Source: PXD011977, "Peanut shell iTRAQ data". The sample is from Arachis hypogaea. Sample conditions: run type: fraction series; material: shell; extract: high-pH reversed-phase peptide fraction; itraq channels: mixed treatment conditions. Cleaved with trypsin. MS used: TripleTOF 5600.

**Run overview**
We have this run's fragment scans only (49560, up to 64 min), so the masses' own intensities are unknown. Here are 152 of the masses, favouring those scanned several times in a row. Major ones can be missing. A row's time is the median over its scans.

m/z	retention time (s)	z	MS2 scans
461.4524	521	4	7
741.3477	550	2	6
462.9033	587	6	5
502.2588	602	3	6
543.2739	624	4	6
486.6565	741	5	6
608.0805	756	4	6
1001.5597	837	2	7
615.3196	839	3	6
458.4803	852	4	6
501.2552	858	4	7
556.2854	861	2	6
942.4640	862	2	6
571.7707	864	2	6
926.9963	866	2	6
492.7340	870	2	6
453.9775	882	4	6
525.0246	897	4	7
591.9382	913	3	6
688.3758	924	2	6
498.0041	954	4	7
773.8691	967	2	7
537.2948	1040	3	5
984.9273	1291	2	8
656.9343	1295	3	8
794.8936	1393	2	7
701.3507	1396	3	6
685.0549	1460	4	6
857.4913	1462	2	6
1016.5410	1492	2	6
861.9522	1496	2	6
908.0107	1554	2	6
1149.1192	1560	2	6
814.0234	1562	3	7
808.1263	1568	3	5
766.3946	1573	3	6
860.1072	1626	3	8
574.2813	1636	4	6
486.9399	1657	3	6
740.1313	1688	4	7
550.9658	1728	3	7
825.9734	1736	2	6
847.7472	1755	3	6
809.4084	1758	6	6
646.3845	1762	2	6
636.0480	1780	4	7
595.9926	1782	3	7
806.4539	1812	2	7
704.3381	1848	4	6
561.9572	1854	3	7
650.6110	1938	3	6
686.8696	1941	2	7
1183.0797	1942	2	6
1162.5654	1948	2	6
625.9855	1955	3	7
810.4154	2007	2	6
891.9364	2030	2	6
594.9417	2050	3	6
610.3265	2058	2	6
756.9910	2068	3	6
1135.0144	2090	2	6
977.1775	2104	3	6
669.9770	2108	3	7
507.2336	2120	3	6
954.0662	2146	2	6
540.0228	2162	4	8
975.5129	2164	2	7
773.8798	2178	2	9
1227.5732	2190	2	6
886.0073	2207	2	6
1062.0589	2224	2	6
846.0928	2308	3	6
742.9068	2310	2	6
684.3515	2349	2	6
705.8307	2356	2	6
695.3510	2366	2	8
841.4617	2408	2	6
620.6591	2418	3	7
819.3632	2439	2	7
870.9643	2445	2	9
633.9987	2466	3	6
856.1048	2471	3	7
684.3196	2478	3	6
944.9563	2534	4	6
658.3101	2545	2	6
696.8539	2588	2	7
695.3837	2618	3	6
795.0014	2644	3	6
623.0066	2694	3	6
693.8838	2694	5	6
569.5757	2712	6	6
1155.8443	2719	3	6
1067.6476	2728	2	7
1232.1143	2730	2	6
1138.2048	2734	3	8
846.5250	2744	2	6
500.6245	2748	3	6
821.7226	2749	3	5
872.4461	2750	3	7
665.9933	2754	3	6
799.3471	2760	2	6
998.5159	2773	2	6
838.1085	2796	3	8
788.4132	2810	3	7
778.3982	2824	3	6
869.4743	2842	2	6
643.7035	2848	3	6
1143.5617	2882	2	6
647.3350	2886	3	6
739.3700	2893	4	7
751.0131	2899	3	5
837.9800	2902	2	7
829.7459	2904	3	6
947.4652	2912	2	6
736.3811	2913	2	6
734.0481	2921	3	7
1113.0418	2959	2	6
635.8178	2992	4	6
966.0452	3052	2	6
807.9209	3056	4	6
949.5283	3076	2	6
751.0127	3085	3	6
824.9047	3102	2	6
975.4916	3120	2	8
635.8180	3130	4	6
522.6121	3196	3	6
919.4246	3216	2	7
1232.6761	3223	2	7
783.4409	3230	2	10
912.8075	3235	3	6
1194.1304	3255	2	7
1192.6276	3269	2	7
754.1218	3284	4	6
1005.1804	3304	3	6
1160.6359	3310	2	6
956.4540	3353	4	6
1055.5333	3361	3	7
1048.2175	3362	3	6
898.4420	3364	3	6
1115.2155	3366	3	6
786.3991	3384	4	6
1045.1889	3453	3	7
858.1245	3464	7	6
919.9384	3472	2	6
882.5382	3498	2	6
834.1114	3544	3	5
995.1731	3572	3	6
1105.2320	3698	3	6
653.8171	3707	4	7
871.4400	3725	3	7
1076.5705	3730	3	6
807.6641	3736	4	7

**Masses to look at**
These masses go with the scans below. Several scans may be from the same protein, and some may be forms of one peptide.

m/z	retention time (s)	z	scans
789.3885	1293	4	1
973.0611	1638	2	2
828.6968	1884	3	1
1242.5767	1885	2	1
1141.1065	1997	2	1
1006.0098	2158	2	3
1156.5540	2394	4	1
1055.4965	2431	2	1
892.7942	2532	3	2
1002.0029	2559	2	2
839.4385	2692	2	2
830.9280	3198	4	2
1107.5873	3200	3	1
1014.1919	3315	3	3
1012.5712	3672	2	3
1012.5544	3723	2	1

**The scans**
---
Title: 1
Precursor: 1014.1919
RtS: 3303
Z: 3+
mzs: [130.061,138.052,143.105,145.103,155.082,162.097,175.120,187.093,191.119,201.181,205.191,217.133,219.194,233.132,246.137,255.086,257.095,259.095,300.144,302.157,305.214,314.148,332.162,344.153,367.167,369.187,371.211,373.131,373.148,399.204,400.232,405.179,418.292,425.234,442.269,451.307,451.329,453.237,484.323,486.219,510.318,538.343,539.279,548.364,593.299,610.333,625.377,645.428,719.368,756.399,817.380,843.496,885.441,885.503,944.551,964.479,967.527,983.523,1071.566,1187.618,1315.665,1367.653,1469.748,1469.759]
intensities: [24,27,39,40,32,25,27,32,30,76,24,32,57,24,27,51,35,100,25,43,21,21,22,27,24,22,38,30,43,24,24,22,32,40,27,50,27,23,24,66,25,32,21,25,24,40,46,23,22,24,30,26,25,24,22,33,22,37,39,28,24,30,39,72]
Peptide: QSLINAGGIIEQSFLPGPFSVEMSSK(itraq8) - fairly high, 90%
Matched peaks: 305.214 -> intact tag | 314.148 -> internal-PFS-H2O | 332.162 -> internal-PFS | 399.204 -> internal-PGPF | 425.234 -> b4-NH3 | 442.269 -> b4 | 451.329 -> y1 | 538.343 -> y2 | 539.279 -> b5-NH3 | 610.333 -> b6-NH3 | 625.377 -> y3 | 756.399 -> y4 | 885.441 -> y5 | 964.479 -> y15-NH3++ | 967.527 -> b10 | 1071.566 -> y7 | 1315.665 -> y9 | 1469.759 -> y11

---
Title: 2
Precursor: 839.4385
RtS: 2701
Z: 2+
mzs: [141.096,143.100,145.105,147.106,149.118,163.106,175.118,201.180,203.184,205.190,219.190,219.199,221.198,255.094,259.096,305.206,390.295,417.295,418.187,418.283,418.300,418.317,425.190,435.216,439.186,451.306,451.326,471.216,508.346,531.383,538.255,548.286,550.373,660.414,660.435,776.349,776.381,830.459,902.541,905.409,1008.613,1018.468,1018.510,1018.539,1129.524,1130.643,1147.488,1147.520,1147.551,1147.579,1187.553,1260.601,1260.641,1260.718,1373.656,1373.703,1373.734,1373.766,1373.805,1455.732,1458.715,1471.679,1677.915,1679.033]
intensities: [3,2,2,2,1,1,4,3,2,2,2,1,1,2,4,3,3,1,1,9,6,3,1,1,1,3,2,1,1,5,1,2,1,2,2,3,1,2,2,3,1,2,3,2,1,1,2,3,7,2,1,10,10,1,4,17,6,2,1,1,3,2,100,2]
Peptide: (itraq8)-LIEIENNIMER - high, 99%
Matched peaks: 175.118 -> y1 | 390.295 -> a1 | 418.187 -> y3-NH3 | 418.300 -> b1 | 435.216 -> y3 | 531.383 -> b2 | 548.286 -> y4 | 660.414 -> b3 | 776.381 -> y6 | 830.459 -> precursor-H2O++ | 902.541 -> b5 | 905.409 -> y7 | 1018.510 -> y8 | 1129.524 -> y9-H2O | 1130.643 -> b7 | 1147.551 -> y9 | 1260.641 -> y10 | 1677.915 -> precursor

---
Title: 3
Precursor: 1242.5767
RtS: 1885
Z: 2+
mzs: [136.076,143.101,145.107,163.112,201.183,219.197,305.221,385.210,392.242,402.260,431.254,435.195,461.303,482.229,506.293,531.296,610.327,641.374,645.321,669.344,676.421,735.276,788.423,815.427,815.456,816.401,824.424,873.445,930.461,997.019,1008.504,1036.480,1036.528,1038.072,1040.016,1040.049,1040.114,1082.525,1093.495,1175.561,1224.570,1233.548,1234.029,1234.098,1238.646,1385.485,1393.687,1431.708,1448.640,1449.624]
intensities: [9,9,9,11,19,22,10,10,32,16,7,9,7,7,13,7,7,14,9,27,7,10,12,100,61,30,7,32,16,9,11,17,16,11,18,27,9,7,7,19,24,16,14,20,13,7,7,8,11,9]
Peptide: (itraq8)-SGGYFGYGSENMDGLNELNR - high, 99%
Matched peaks: 136.076 -> imm. Y | 385.210 -> y3-NH3 | 392.242 -> b1 | 402.260 -> y3 | 431.254 -> b2-H2O | 506.293 -> b3 | 531.296 -> y4 | 645.321 -> y5 | 669.344 -> b4 | 788.423 -> a5 | 815.427 -> y7 | 816.401 -> b5 | 873.445 -> b6 | 930.461 -> y8 | 1008.504 -> a7 | 1036.528 -> b7 | 1093.495 -> b8 | 1175.561 -> y10 | 1233.548 -> precursor-H2O++ | 1234.029 -> precursor-NH3++ | 1448.640 -> y13 | 1449.624 -> y13 iso1

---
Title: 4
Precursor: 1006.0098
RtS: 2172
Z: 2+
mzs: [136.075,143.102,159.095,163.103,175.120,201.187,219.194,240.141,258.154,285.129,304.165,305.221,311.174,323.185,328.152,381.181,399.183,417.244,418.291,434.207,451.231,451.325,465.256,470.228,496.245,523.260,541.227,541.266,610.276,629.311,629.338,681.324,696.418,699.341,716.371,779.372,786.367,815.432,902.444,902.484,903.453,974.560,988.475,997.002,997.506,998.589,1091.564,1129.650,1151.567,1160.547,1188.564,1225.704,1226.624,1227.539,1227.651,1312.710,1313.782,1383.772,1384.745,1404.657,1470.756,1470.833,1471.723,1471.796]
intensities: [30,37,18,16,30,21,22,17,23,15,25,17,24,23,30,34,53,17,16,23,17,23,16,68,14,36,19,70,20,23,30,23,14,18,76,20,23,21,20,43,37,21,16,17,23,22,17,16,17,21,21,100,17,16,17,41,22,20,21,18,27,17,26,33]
Peptide: (ac)-STPAAASASPLISVSPDELR - high, 99%
Matched peaks: 175.120 -> y1 | 311.174 -> internal-PAAA | 328.152 -> b3 | 381.181 -> b4-H2O | 399.183 -> b4 | 417.244 -> y3 | 470.228 -> b5 | 523.260 -> b6-H2O | 541.266 -> b6 | 610.276 -> b7-H2O | 629.338 -> y5 | 681.324 -> b8-H2O | 699.341 -> b8 | 716.371 -> y6 | 786.367 -> b9 | 815.432 -> y7 | 902.444 -> y8 | 997.002 -> precursor-H2O++ | 997.506 -> precursor-NH3++ | 1091.564 -> b12-H2O | 1225.704 -> y11 | 1312.710 -> y12 | 1383.772 -> y13 | 1470.756 -> y14

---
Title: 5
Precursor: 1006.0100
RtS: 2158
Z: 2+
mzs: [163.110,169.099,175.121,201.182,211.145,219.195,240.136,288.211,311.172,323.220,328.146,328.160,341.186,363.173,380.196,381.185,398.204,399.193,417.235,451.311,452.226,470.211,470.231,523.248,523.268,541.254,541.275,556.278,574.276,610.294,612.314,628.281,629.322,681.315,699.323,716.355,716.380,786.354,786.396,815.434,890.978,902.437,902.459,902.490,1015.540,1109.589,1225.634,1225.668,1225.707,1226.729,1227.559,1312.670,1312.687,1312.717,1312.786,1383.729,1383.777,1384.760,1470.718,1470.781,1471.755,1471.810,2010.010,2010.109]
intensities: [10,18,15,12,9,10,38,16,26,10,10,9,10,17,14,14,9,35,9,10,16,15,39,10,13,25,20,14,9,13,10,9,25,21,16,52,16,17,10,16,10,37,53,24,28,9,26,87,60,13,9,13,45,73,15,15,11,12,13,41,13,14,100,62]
Same precursor as scan 4 and at about the same time. Recurring here: scan 4's b9, y1, y3, y6, y7, y8, y12 and y14.
Peptide: (ac)-STPAAASASPLISVSPDELR - high, 99%
Matched peaks: 169.099 -> internal-PA | 175.121 -> y1 | 211.145 -> internal-PL | 240.136 -> internal-PAA | 288.211 -> y2 | 311.172 -> internal-PAAA | 328.146 -> b3 | 341.186 -> internal-TPAA | 381.185 -> b4-H2O | 398.204 -> internal-PAAAS | 399.193 -> b4 | 417.235 -> y3 | 452.226 -> b5-H2O | 470.231 -> b5 | 523.248 -> b6-H2O | 541.254 -> b6 | 610.294 -> b7-H2O | 612.314 -> y5-NH3 | 628.281 -> b7 | 629.322 -> y5 | 681.315 -> b8-H2O | 699.323 -> b8 | 716.355 -> y6 | 786.354 -> b9 | 815.434 -> y7 | 890.978 -> y18++ | 902.459 -> y8 | 1015.540 -> y9 | 1109.589 -> b12 | 1225.668 -> y11 | 1312.717 -> y12 | 1383.729 -> y13 | 1470.781 -> y14

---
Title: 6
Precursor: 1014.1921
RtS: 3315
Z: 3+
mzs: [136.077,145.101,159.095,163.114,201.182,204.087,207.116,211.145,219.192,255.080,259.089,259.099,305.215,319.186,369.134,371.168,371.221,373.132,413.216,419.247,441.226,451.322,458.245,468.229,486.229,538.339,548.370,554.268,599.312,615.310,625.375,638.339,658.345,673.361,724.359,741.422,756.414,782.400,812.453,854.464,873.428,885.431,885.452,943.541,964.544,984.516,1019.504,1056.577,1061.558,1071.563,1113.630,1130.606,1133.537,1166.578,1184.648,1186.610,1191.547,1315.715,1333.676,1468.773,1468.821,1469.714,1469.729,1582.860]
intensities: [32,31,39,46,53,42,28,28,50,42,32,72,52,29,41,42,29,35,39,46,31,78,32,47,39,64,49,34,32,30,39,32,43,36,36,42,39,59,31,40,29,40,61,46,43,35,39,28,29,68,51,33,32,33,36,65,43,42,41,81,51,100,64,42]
The same precursor as scan 1 and at about the same time. Recurring here: that scan's y1, y2, y3, y4, y5, y7 and y11.
Peptide: QSLINAGGIIEQSFLPGPFSVEMSSK(itraq8) - fairly high, 90%
Matched peaks: 305.215 -> intact tag | 451.322 -> y1 | 486.229 -> internal-PGPFS | 538.339 -> y2 | 625.375 -> y3 | 658.345 -> y9++ | 724.359 -> b8-NH3 | 756.414 -> y4 | 854.464 -> b9 | 885.452 -> y5 | 984.516 -> y6 | 1071.563 -> y7 | 1315.715 -> y9 | 1469.729 -> y11 | 1582.860 -> y12

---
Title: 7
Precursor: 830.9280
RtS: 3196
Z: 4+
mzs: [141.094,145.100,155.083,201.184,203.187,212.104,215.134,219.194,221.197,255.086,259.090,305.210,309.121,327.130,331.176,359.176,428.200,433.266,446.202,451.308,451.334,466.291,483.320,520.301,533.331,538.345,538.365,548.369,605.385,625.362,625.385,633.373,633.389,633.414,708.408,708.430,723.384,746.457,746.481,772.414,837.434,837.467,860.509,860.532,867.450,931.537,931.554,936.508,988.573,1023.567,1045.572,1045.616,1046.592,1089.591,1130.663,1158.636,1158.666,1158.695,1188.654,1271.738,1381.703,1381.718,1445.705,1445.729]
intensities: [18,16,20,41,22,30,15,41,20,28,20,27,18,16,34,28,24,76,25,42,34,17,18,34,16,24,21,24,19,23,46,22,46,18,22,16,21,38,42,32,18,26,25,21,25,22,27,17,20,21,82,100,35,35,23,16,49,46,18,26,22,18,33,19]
Peptide: (itraq8)-QSLINAGGIIEQSFLPGGFSVEM(ox)SSK(itraq8) - high, 98%
Matched peaks: 212.104 -> internal-PGG | 305.210 -> intact tag | 359.176 -> internal-PGGF | 433.266 -> b1 | 446.202 -> internal-PGGFS | 451.308 -> y1 | 520.301 -> b2 | 538.345 -> y2 | 605.385 -> a3 | 625.385 -> y3 | 633.389 -> b3 | 708.408 -> y4-CH4SO | 723.384 -> y11++ | 746.481 -> b4 | 772.414 -> y4 | 837.467 -> y5-CH4SO | 860.509 -> b5 | 931.554 -> b6 | 988.573 -> b7 | 1023.567 -> y7-CH4SO | 1045.616 -> b8 | 1158.636 -> y19-NH3++ | 1158.666 -> b9 | 1271.738 -> b10 | 1381.718 -> y11-CH4SO | 1445.729 -> y11

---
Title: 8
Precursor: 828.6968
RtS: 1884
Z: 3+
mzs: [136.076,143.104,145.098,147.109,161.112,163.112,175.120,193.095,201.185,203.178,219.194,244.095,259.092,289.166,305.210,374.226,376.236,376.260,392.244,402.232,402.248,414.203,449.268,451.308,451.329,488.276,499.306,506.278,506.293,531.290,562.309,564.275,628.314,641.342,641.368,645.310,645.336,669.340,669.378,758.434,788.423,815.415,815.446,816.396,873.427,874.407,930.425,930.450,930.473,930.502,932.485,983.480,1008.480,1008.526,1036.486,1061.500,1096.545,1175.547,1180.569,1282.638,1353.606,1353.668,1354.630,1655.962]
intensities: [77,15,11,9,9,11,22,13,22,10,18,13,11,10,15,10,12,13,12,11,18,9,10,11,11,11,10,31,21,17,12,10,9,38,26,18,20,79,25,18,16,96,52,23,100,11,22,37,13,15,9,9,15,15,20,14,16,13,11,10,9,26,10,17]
The same neutral mass as scan 3, in a different charge state and at about the same time. Recurring here: scan 3's b3, b4, b5, b6, y4, y5, y8 and y10.
Peptide: (itraq8)-SGGYFGYGSENMDGLNELNR - high, 99%
Matched peaks: 136.076 -> imm. Y | 175.120 -> y1 | 244.095 -> internal-EN | 289.166 -> y2 | 305.210 -> intact tag | 392.244 -> b1 | 402.248 -> y3 | 414.203 -> internal-GLNE | 449.268 -> b2 | 488.276 -> b3-H2O | 506.293 -> b3 | 531.290 -> y4 | 628.314 -> y5-NH3 | 641.368 -> a4 | 645.336 -> y5 | 669.340 -> b4 | 758.434 -> y6 | 788.423 -> a5 | 815.446 -> y7 | 816.396 -> b5 | 873.427 -> b6 | 930.473 -> y8 | 1008.526 -> a7 | 1036.486 -> b7 | 1061.500 -> y9 | 1175.547 -> y10 | 1180.569 -> b9

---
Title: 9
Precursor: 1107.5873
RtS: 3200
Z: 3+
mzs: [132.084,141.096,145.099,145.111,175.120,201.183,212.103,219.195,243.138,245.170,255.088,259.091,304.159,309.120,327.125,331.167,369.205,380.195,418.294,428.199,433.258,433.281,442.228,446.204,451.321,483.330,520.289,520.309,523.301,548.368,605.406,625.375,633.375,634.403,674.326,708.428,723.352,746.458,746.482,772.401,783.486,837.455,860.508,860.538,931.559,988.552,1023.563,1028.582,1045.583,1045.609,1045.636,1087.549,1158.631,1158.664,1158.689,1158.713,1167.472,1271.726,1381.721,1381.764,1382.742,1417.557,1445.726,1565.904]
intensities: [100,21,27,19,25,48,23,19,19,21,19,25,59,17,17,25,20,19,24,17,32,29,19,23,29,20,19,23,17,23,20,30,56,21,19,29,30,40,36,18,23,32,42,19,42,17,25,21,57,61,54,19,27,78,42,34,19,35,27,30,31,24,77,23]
The same neutral mass as scan 7, at another charge and at about the same time. Recurring here: scan 7's b5, b6, b7, b9, b10, y3, y4 and y11.
Peptide: (itraq8)-QSLINAGGIIEQSFLPGGFSVEM(ox)SSK(itraq8) - high, 99%
Matched peaks: 212.103 -> internal-PGG | 433.281 -> b1 | 442.228 -> y5-H2O++ | 446.204 -> internal-PGGFS | 451.321 -> y1 | 520.309 -> b2 | 605.406 -> a3 | 625.375 -> y3 | 633.375 -> b3 | 723.352 -> y11++ | 746.482 -> b4 | 772.401 -> y4 | 837.455 -> y5-CH4SO | 860.508 -> b5 | 931.559 -> b6 | 988.552 -> b7 | 1023.563 -> y7-CH4SO | 1028.582 -> b8-NH3 | 1045.583 -> b8 | 1087.549 -> y7 | 1158.631 -> y19-NH3++ | 1158.689 -> b9 | 1271.726 -> b10 | 1381.721 -> y11-CH4SO | 1382.742 -> b11-H2O | 1445.726 -> y11

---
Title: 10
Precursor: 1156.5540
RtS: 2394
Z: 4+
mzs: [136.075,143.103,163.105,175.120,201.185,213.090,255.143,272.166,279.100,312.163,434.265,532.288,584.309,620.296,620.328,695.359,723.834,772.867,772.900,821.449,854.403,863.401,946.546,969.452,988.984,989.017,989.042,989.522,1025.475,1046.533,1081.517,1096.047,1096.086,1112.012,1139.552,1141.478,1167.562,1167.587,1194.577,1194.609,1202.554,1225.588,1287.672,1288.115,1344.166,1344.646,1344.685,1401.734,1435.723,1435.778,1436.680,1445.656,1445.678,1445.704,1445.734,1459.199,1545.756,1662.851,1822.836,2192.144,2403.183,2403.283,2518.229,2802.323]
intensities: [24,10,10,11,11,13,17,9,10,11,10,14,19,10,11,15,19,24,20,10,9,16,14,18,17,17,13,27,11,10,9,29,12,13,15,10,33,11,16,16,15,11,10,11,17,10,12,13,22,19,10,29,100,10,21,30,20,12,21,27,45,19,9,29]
Peptide: (itraq8)-EADRIYDYDVYNDLGNPDVDNSLARPILGGSSEYPYPR - high, 99%
Matched peaks: 136.075 -> imm. Y | 175.120 -> y1 | 213.090 -> internal-PD | 255.143 -> y2-NH3 | 272.166 -> y2 | 279.100 -> internal-YD | 434.265 -> b1 | 532.288 -> y4 | 584.309 -> b7++ | 620.328 -> b3 | 695.359 -> y5 | 772.867 -> b10++ | 854.403 -> b11++ | 989.017 -> y18++ | 989.522 -> y18++ iso1 | 1025.475 -> b14++ | 1046.533 -> y19++ | 1096.047 -> y20++ | 1167.587 -> b7 | 1225.588 -> y11 | 1287.672 -> y24++ | 1344.166 -> y25++ | 1344.646 -> y25++ iso1 | 1344.685 -> y25++ iso1 | 1401.734 -> y26++ | 1435.723 -> y13 | 1445.678 -> b9 | 1662.851 -> y15 | 2403.183 -> y22 | 2802.323 -> y26

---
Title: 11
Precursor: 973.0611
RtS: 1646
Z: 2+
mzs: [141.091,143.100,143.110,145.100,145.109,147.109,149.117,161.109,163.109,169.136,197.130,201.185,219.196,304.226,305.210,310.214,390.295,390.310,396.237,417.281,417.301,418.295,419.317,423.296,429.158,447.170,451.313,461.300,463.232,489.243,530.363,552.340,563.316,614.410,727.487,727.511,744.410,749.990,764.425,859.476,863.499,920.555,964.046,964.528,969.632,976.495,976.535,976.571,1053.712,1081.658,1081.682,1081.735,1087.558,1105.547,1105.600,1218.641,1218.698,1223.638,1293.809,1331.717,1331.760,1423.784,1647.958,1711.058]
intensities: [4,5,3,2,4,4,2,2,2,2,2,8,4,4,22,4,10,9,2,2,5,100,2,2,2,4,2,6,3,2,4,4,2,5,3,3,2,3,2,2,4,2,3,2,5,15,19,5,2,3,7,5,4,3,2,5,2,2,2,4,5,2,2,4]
Peptide: (itraq8)-IPVILEPK(itraq8)PDES - high, 99%
Matched peaks: 169.136 -> internal-PV-CO | 197.130 -> internal-PV | 305.210 -> intact tag | 310.214 -> internal-PVI | 390.295 -> a1 | 418.295 -> b1 | 423.296 -> internal-PVIL | 429.158 -> y4-H2O | 447.170 -> y4 | 530.363 -> internal-PK(itraq8) | 552.340 -> internal-PVILE | 614.410 -> b3 | 727.511 -> b4 | 749.990 -> b8++ | 764.425 -> y11++ | 920.555 -> b11++ | 964.046 -> precursor-H2O++ | 969.632 -> b6 | 976.535 -> y6 | 1087.558 -> y7-H2O | 1105.547 -> y7 | 1218.641 -> y8 | 1331.717 -> y9 | 1711.058 -> b10

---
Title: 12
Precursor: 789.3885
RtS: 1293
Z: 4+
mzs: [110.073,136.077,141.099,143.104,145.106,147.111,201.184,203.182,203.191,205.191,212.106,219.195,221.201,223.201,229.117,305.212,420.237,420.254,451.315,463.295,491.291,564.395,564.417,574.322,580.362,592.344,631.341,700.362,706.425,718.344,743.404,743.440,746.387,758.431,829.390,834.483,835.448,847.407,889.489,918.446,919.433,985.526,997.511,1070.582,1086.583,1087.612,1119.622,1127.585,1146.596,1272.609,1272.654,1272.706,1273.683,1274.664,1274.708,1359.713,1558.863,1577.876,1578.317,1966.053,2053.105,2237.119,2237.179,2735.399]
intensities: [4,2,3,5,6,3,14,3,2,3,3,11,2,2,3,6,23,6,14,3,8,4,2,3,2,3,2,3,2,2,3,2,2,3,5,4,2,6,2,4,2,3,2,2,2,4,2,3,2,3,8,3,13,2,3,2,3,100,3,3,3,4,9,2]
Peptide: (itraq8)-DPNSEAPSSSTYVPRDEIFGHLK(itraq8) - high, 99%
Matched peaks: 110.073 -> imm. H | 136.077 -> imm. Y | 305.212 -> intact tag | 420.237 -> b1 | 451.315 -> y1 | 564.395 -> y2 | 574.322 -> y7++ | 631.341 -> b3 | 700.362 -> b4-H2O | 718.344 -> b4 | 746.387 -> y17+++ | 758.431 -> y10++ | 829.390 -> b5-H2O | 847.407 -> b5 | 889.489 -> y12++ | 918.446 -> b6 | 997.511 -> b7-H2O | 1070.582 -> y16++ | 1359.713 -> y22-NH3++ | 1966.053 -> y14 | 2053.105 -> y15 | 2237.179 -> y17 | 2735.399 -> y22

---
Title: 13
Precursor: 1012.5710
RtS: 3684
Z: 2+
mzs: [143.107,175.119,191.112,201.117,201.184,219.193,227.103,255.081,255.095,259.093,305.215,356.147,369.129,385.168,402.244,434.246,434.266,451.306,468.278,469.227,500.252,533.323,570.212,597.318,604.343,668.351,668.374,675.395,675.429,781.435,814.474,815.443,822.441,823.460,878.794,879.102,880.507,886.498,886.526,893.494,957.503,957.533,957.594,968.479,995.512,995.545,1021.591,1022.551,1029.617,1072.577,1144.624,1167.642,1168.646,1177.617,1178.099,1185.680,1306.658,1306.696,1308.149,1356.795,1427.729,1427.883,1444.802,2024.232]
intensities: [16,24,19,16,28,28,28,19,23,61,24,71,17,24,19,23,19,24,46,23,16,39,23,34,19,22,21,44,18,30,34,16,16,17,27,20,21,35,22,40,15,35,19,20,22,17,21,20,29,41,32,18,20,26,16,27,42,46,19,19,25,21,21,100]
Peptide: (itraq8)-YEALVDISVIEILSR - high, 99%
Matched peaks: 175.119 -> y1 | 305.215 -> intact tag | 468.278 -> b1 | 597.318 -> b2 | 668.351 -> b3 | 781.435 -> b4 | 880.507 -> b5 | 995.545 -> b6 | 1029.617 -> y9 | 1144.624 -> y10 | 1177.617 -> b8-H2O | 1356.795 -> y12 | 1427.883 -> y13

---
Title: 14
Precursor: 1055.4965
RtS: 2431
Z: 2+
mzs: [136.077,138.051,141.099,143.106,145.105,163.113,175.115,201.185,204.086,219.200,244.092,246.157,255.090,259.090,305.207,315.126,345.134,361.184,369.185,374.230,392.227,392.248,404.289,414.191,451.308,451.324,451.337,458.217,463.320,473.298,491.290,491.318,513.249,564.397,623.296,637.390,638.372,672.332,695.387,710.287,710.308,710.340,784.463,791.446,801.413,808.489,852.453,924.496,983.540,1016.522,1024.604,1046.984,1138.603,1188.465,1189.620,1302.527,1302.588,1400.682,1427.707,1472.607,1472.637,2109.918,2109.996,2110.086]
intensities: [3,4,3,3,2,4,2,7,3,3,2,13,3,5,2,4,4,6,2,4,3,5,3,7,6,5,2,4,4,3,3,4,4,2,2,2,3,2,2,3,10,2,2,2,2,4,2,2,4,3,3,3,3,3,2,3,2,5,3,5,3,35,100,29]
Peptide: (itraq8)-SVFGLNSEFDSFDDAR - high, 99%
Matched peaks: 175.115 -> y1 | 246.157 -> y2 | 361.184 -> y3 | 392.248 -> b1 | 458.217 -> y4-H2O | 463.320 -> a2 | 473.298 -> b2-H2O | 491.318 -> b2 | 623.296 -> y5 | 638.372 -> b3 | 695.387 -> b4 | 710.308 -> y6 | 808.489 -> b5 | 1046.984 -> precursor-NH3++ | 1138.603 -> b8 | 1188.465 -> y10 | 1302.527 -> y11 | 1400.682 -> b10 | 1472.637 -> y13 | 2109.996 -> precursor

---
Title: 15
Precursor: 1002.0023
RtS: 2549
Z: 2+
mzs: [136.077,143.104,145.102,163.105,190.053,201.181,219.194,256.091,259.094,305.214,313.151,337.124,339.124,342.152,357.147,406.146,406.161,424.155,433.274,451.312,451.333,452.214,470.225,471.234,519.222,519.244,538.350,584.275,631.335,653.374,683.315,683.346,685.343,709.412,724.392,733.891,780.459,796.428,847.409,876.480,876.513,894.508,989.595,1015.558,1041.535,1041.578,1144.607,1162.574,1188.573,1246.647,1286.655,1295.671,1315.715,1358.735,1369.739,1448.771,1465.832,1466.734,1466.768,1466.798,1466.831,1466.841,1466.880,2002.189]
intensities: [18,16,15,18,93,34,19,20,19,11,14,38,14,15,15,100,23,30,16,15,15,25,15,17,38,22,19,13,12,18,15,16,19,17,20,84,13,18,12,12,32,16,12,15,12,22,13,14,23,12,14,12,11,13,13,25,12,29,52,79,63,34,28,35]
Peptide: (ac)-M(ox)FSIPGTGIFNNSQK(itraq8) - high, 98%
Matched peaks: 190.053 -> b1 | 305.214 -> intact tag | 313.151 -> internal-PGTG | 337.124 -> b2 | 406.146 -> b3-H2O | 424.155 -> b3 | 451.312 -> y1 | 519.222 -> b4-H2O | 733.891 -> y11++ | 780.459 -> y4 | 876.480 -> y5-H2O | 894.508 -> y5 | 1041.578 -> y6 | 1295.671 -> y9-NH3 | 1369.739 -> y10 | 1448.771 -> y11-H2O | 1466.798 -> y11

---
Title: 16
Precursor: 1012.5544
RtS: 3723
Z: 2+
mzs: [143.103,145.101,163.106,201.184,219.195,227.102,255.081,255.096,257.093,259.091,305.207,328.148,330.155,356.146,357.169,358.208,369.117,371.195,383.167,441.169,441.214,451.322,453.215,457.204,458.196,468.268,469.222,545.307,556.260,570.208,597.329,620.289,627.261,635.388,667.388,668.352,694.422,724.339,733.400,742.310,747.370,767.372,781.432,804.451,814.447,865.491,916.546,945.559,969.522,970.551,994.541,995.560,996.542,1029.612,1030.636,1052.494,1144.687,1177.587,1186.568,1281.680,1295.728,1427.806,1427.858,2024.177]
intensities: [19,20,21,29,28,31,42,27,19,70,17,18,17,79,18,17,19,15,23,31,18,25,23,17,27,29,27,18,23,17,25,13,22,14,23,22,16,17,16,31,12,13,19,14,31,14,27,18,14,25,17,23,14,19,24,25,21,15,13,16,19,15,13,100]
Same precursor as scan 13. The peaks in common include that scan's b1, b2, b3, b4, b6, y9 and y13.
Peptide: (itraq8)-YEALVDISVIEILSR - fairly high, 90%
Matched peaks: 358.208 -> y3-NH3 | 468.268 -> b1 | 597.329 -> b2 | 668.352 -> b3 | 781.432 -> b4 | 916.546 -> y8 | 995.560 -> b6 | 1029.612 -> y9 | 1144.687 -> y10 | 1427.858 -> y13 | 2024.177 -> precursor

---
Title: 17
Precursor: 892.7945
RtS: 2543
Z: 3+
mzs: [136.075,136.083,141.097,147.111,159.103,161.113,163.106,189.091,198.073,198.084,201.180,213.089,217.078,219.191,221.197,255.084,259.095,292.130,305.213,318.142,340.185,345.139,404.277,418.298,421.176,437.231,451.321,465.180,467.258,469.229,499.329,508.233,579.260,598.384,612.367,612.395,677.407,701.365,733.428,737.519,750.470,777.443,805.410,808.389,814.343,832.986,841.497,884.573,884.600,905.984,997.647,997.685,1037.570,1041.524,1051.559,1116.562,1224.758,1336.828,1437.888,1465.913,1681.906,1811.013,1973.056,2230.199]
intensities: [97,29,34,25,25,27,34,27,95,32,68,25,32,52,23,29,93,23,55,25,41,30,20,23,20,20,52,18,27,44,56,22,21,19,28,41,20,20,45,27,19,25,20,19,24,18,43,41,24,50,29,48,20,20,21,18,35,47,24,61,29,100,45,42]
Peptide: (itraq8)-K(itraq8)FLPELESEEYQELVTN - high, 99%
Matched peaks: 136.075 -> imm. Y | 217.078 -> y2-NH3 | 305.213 -> intact tag | 340.185 -> internal-LPE | 469.229 -> internal-PELE | 499.329 -> b3++ | 612.395 -> b5++ | 733.428 -> b7++ | 737.519 -> b1 | 832.986 -> b9-NH3++ | 841.497 -> b9++ | 884.573 -> b2 | 905.984 -> b10++ | 997.647 -> b3 | 1051.559 -> b12++ | 1336.828 -> b6 | 1437.888 -> a7 | 1465.913 -> b7 | 1681.906 -> b9 | 1811.013 -> b10

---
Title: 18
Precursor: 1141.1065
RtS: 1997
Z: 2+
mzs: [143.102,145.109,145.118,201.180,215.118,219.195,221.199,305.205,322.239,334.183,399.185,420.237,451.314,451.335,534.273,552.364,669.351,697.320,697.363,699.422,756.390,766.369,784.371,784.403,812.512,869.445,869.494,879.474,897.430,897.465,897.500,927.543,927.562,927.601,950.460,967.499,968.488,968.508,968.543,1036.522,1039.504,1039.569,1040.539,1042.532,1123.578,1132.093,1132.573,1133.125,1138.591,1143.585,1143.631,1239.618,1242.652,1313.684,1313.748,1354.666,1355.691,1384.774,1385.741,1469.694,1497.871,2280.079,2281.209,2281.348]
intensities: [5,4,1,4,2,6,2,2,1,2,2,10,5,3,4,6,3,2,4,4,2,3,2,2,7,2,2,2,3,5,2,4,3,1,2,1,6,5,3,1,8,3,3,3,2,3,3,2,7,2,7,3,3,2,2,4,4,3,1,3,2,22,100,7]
Peptide: (itraq8)-DNYSLAAVTN(deam)DIFTK(itraq8) - high, 99%
Matched peaks: 305.205 -> intact tag | 420.237 -> b1 | 451.314 -> y1 | 534.273 -> b2 | 552.364 -> y2 | 669.351 -> a3 | 697.363 -> b3 | 699.422 -> y3 | 766.369 -> b4-H2O | 784.371 -> b4 | 784.403 -> y12-NH3++ | 812.512 -> y4 | 879.474 -> b5-H2O | 897.465 -> b5 | 927.543 -> y5 | 950.460 -> b6-H2O | 968.508 -> b6 | 1039.504 -> b7 | 1042.532 -> y6 | 1132.093 -> precursor-H2O++ | 1132.573 -> precursor-NH3++ | 1138.591 -> b8 | 1143.631 -> y7 | 1239.618 -> b9 | 1242.652 -> y8 | 1313.748 -> y9 | 1354.666 -> b10 | 1355.691 -> b10 iso1 | 1384.774 -> y10 | 1469.694 -> b11 | 1497.871 -> y11 | 2281.209 -> precursor

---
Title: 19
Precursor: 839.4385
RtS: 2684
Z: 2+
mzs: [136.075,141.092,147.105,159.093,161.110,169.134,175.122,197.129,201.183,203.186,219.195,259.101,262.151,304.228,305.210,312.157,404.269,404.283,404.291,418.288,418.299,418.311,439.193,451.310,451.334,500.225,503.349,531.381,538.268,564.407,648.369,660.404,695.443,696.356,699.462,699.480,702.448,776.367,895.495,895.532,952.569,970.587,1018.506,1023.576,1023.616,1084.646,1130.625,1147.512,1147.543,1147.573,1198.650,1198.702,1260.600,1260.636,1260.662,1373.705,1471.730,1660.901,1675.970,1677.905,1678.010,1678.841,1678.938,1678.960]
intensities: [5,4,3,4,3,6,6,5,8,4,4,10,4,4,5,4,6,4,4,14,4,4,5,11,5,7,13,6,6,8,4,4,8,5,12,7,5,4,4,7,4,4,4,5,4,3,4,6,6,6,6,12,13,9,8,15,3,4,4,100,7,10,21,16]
Same precursor as scan 2 and at about the same time. The peaks in common include that scan's b2, b3, b7, y1, y6, y8, y9 and y10.
Peptide: (itraq8)-LIEIENNIMER - fairly high, 90%
Matched peaks: 175.122 -> y1 | 305.210 -> intact tag | 418.299 -> b1 | 531.381 -> b2 | 660.404 -> b3 | 776.367 -> y6 | 1018.506 -> y8 | 1130.625 -> b7 | 1147.543 -> y9 | 1260.636 -> y10 | 1677.905 -> precursor

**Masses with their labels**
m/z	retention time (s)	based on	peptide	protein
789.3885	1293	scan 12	(itraq8)-DPNSEAPSSSTYVPRDEIFGHLK(itraq8)	Lipoxygenase (A0A6B9V5K7)
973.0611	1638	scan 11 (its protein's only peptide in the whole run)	(itraq8)-IPVILEPK(itraq8)PDES	PDZ domain-containing protein (A0A445D108) (rests on one peptide)
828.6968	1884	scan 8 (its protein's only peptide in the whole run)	(itraq8)-SGGYFGYGSENMDGLNELNR	YTH domain-containing family protein (A0A444ZX60) (rests on one peptide)
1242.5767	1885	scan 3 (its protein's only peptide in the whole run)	(itraq8)-SGGYFGYGSENMDGLNELNR	YTH domain-containing family protein (A0A444ZX60) (rests on one peptide)
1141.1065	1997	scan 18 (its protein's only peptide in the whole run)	(itraq8)-DNYSLAAVTN(deam)DIFTK(itraq8)	Urease accessory protein G (A0A444ZT13) (rests on one peptide)
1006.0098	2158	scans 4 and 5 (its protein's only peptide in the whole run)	(ac)-STPAAASASPLISVSPDELR	MSP domain-containing protein (A0A444WUC5) (rests on one peptide)
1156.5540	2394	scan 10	(itraq8)-EADRIYDYDVYNDLGNPDVDNSLARPILGGSSEYPYPR	Lipoxygenase (A0A6B9V5K7)
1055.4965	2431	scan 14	(itraq8)-SVFGLNSEFDSFDDAR	Lipoxygenase (A0A6B9V5K7)
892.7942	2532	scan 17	(itraq8)-K(itraq8)FLPELESEEYQELVTN	Lipoxygenase (A0A6B9V5K7)
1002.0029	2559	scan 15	(ac)-M(ox)FSIPGTGIFNNSQK(itraq8)	Lipoxygenase (A0A6B9V5K7)
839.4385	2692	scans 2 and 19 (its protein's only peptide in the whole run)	(itraq8)-LIEIENNIMER	Lipoxygenase (A0A445BFL9) (rests on one peptide)
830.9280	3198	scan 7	(itraq8)-QSLINAGGIIEQSFLPGGFSVEM(ox)SSK(itraq8)	Lipoxygenase (A0A6B9V5K7)
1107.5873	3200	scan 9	(itraq8)-QSLINAGGIIEQSFLPGGFSVEM(ox)SSK(itraq8)	Lipoxygenase (A0A6B9V5K7)
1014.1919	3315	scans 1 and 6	QSLINAGGIIEQSFLPGPFSVEMSSK(itraq8)	a variant or close relative of Lipoxygenase (A0A6B9V5K7)
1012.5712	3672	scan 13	(itraq8)-YEALVDISVIEILSR	Lipoxygenase (A0A6B9V5K7)
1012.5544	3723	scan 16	(itraq8)-YEALVDISVIEILSR	Lipoxygenase (A0A6B9V5K7)

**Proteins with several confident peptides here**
- Scans 1, 6, 7, 9, 10, 12, 13, 14, 15, 16 and 17: 8 peptides of Lipoxygenase (DS421_19g647410, A0A6B9V5K7) or of its close relatives.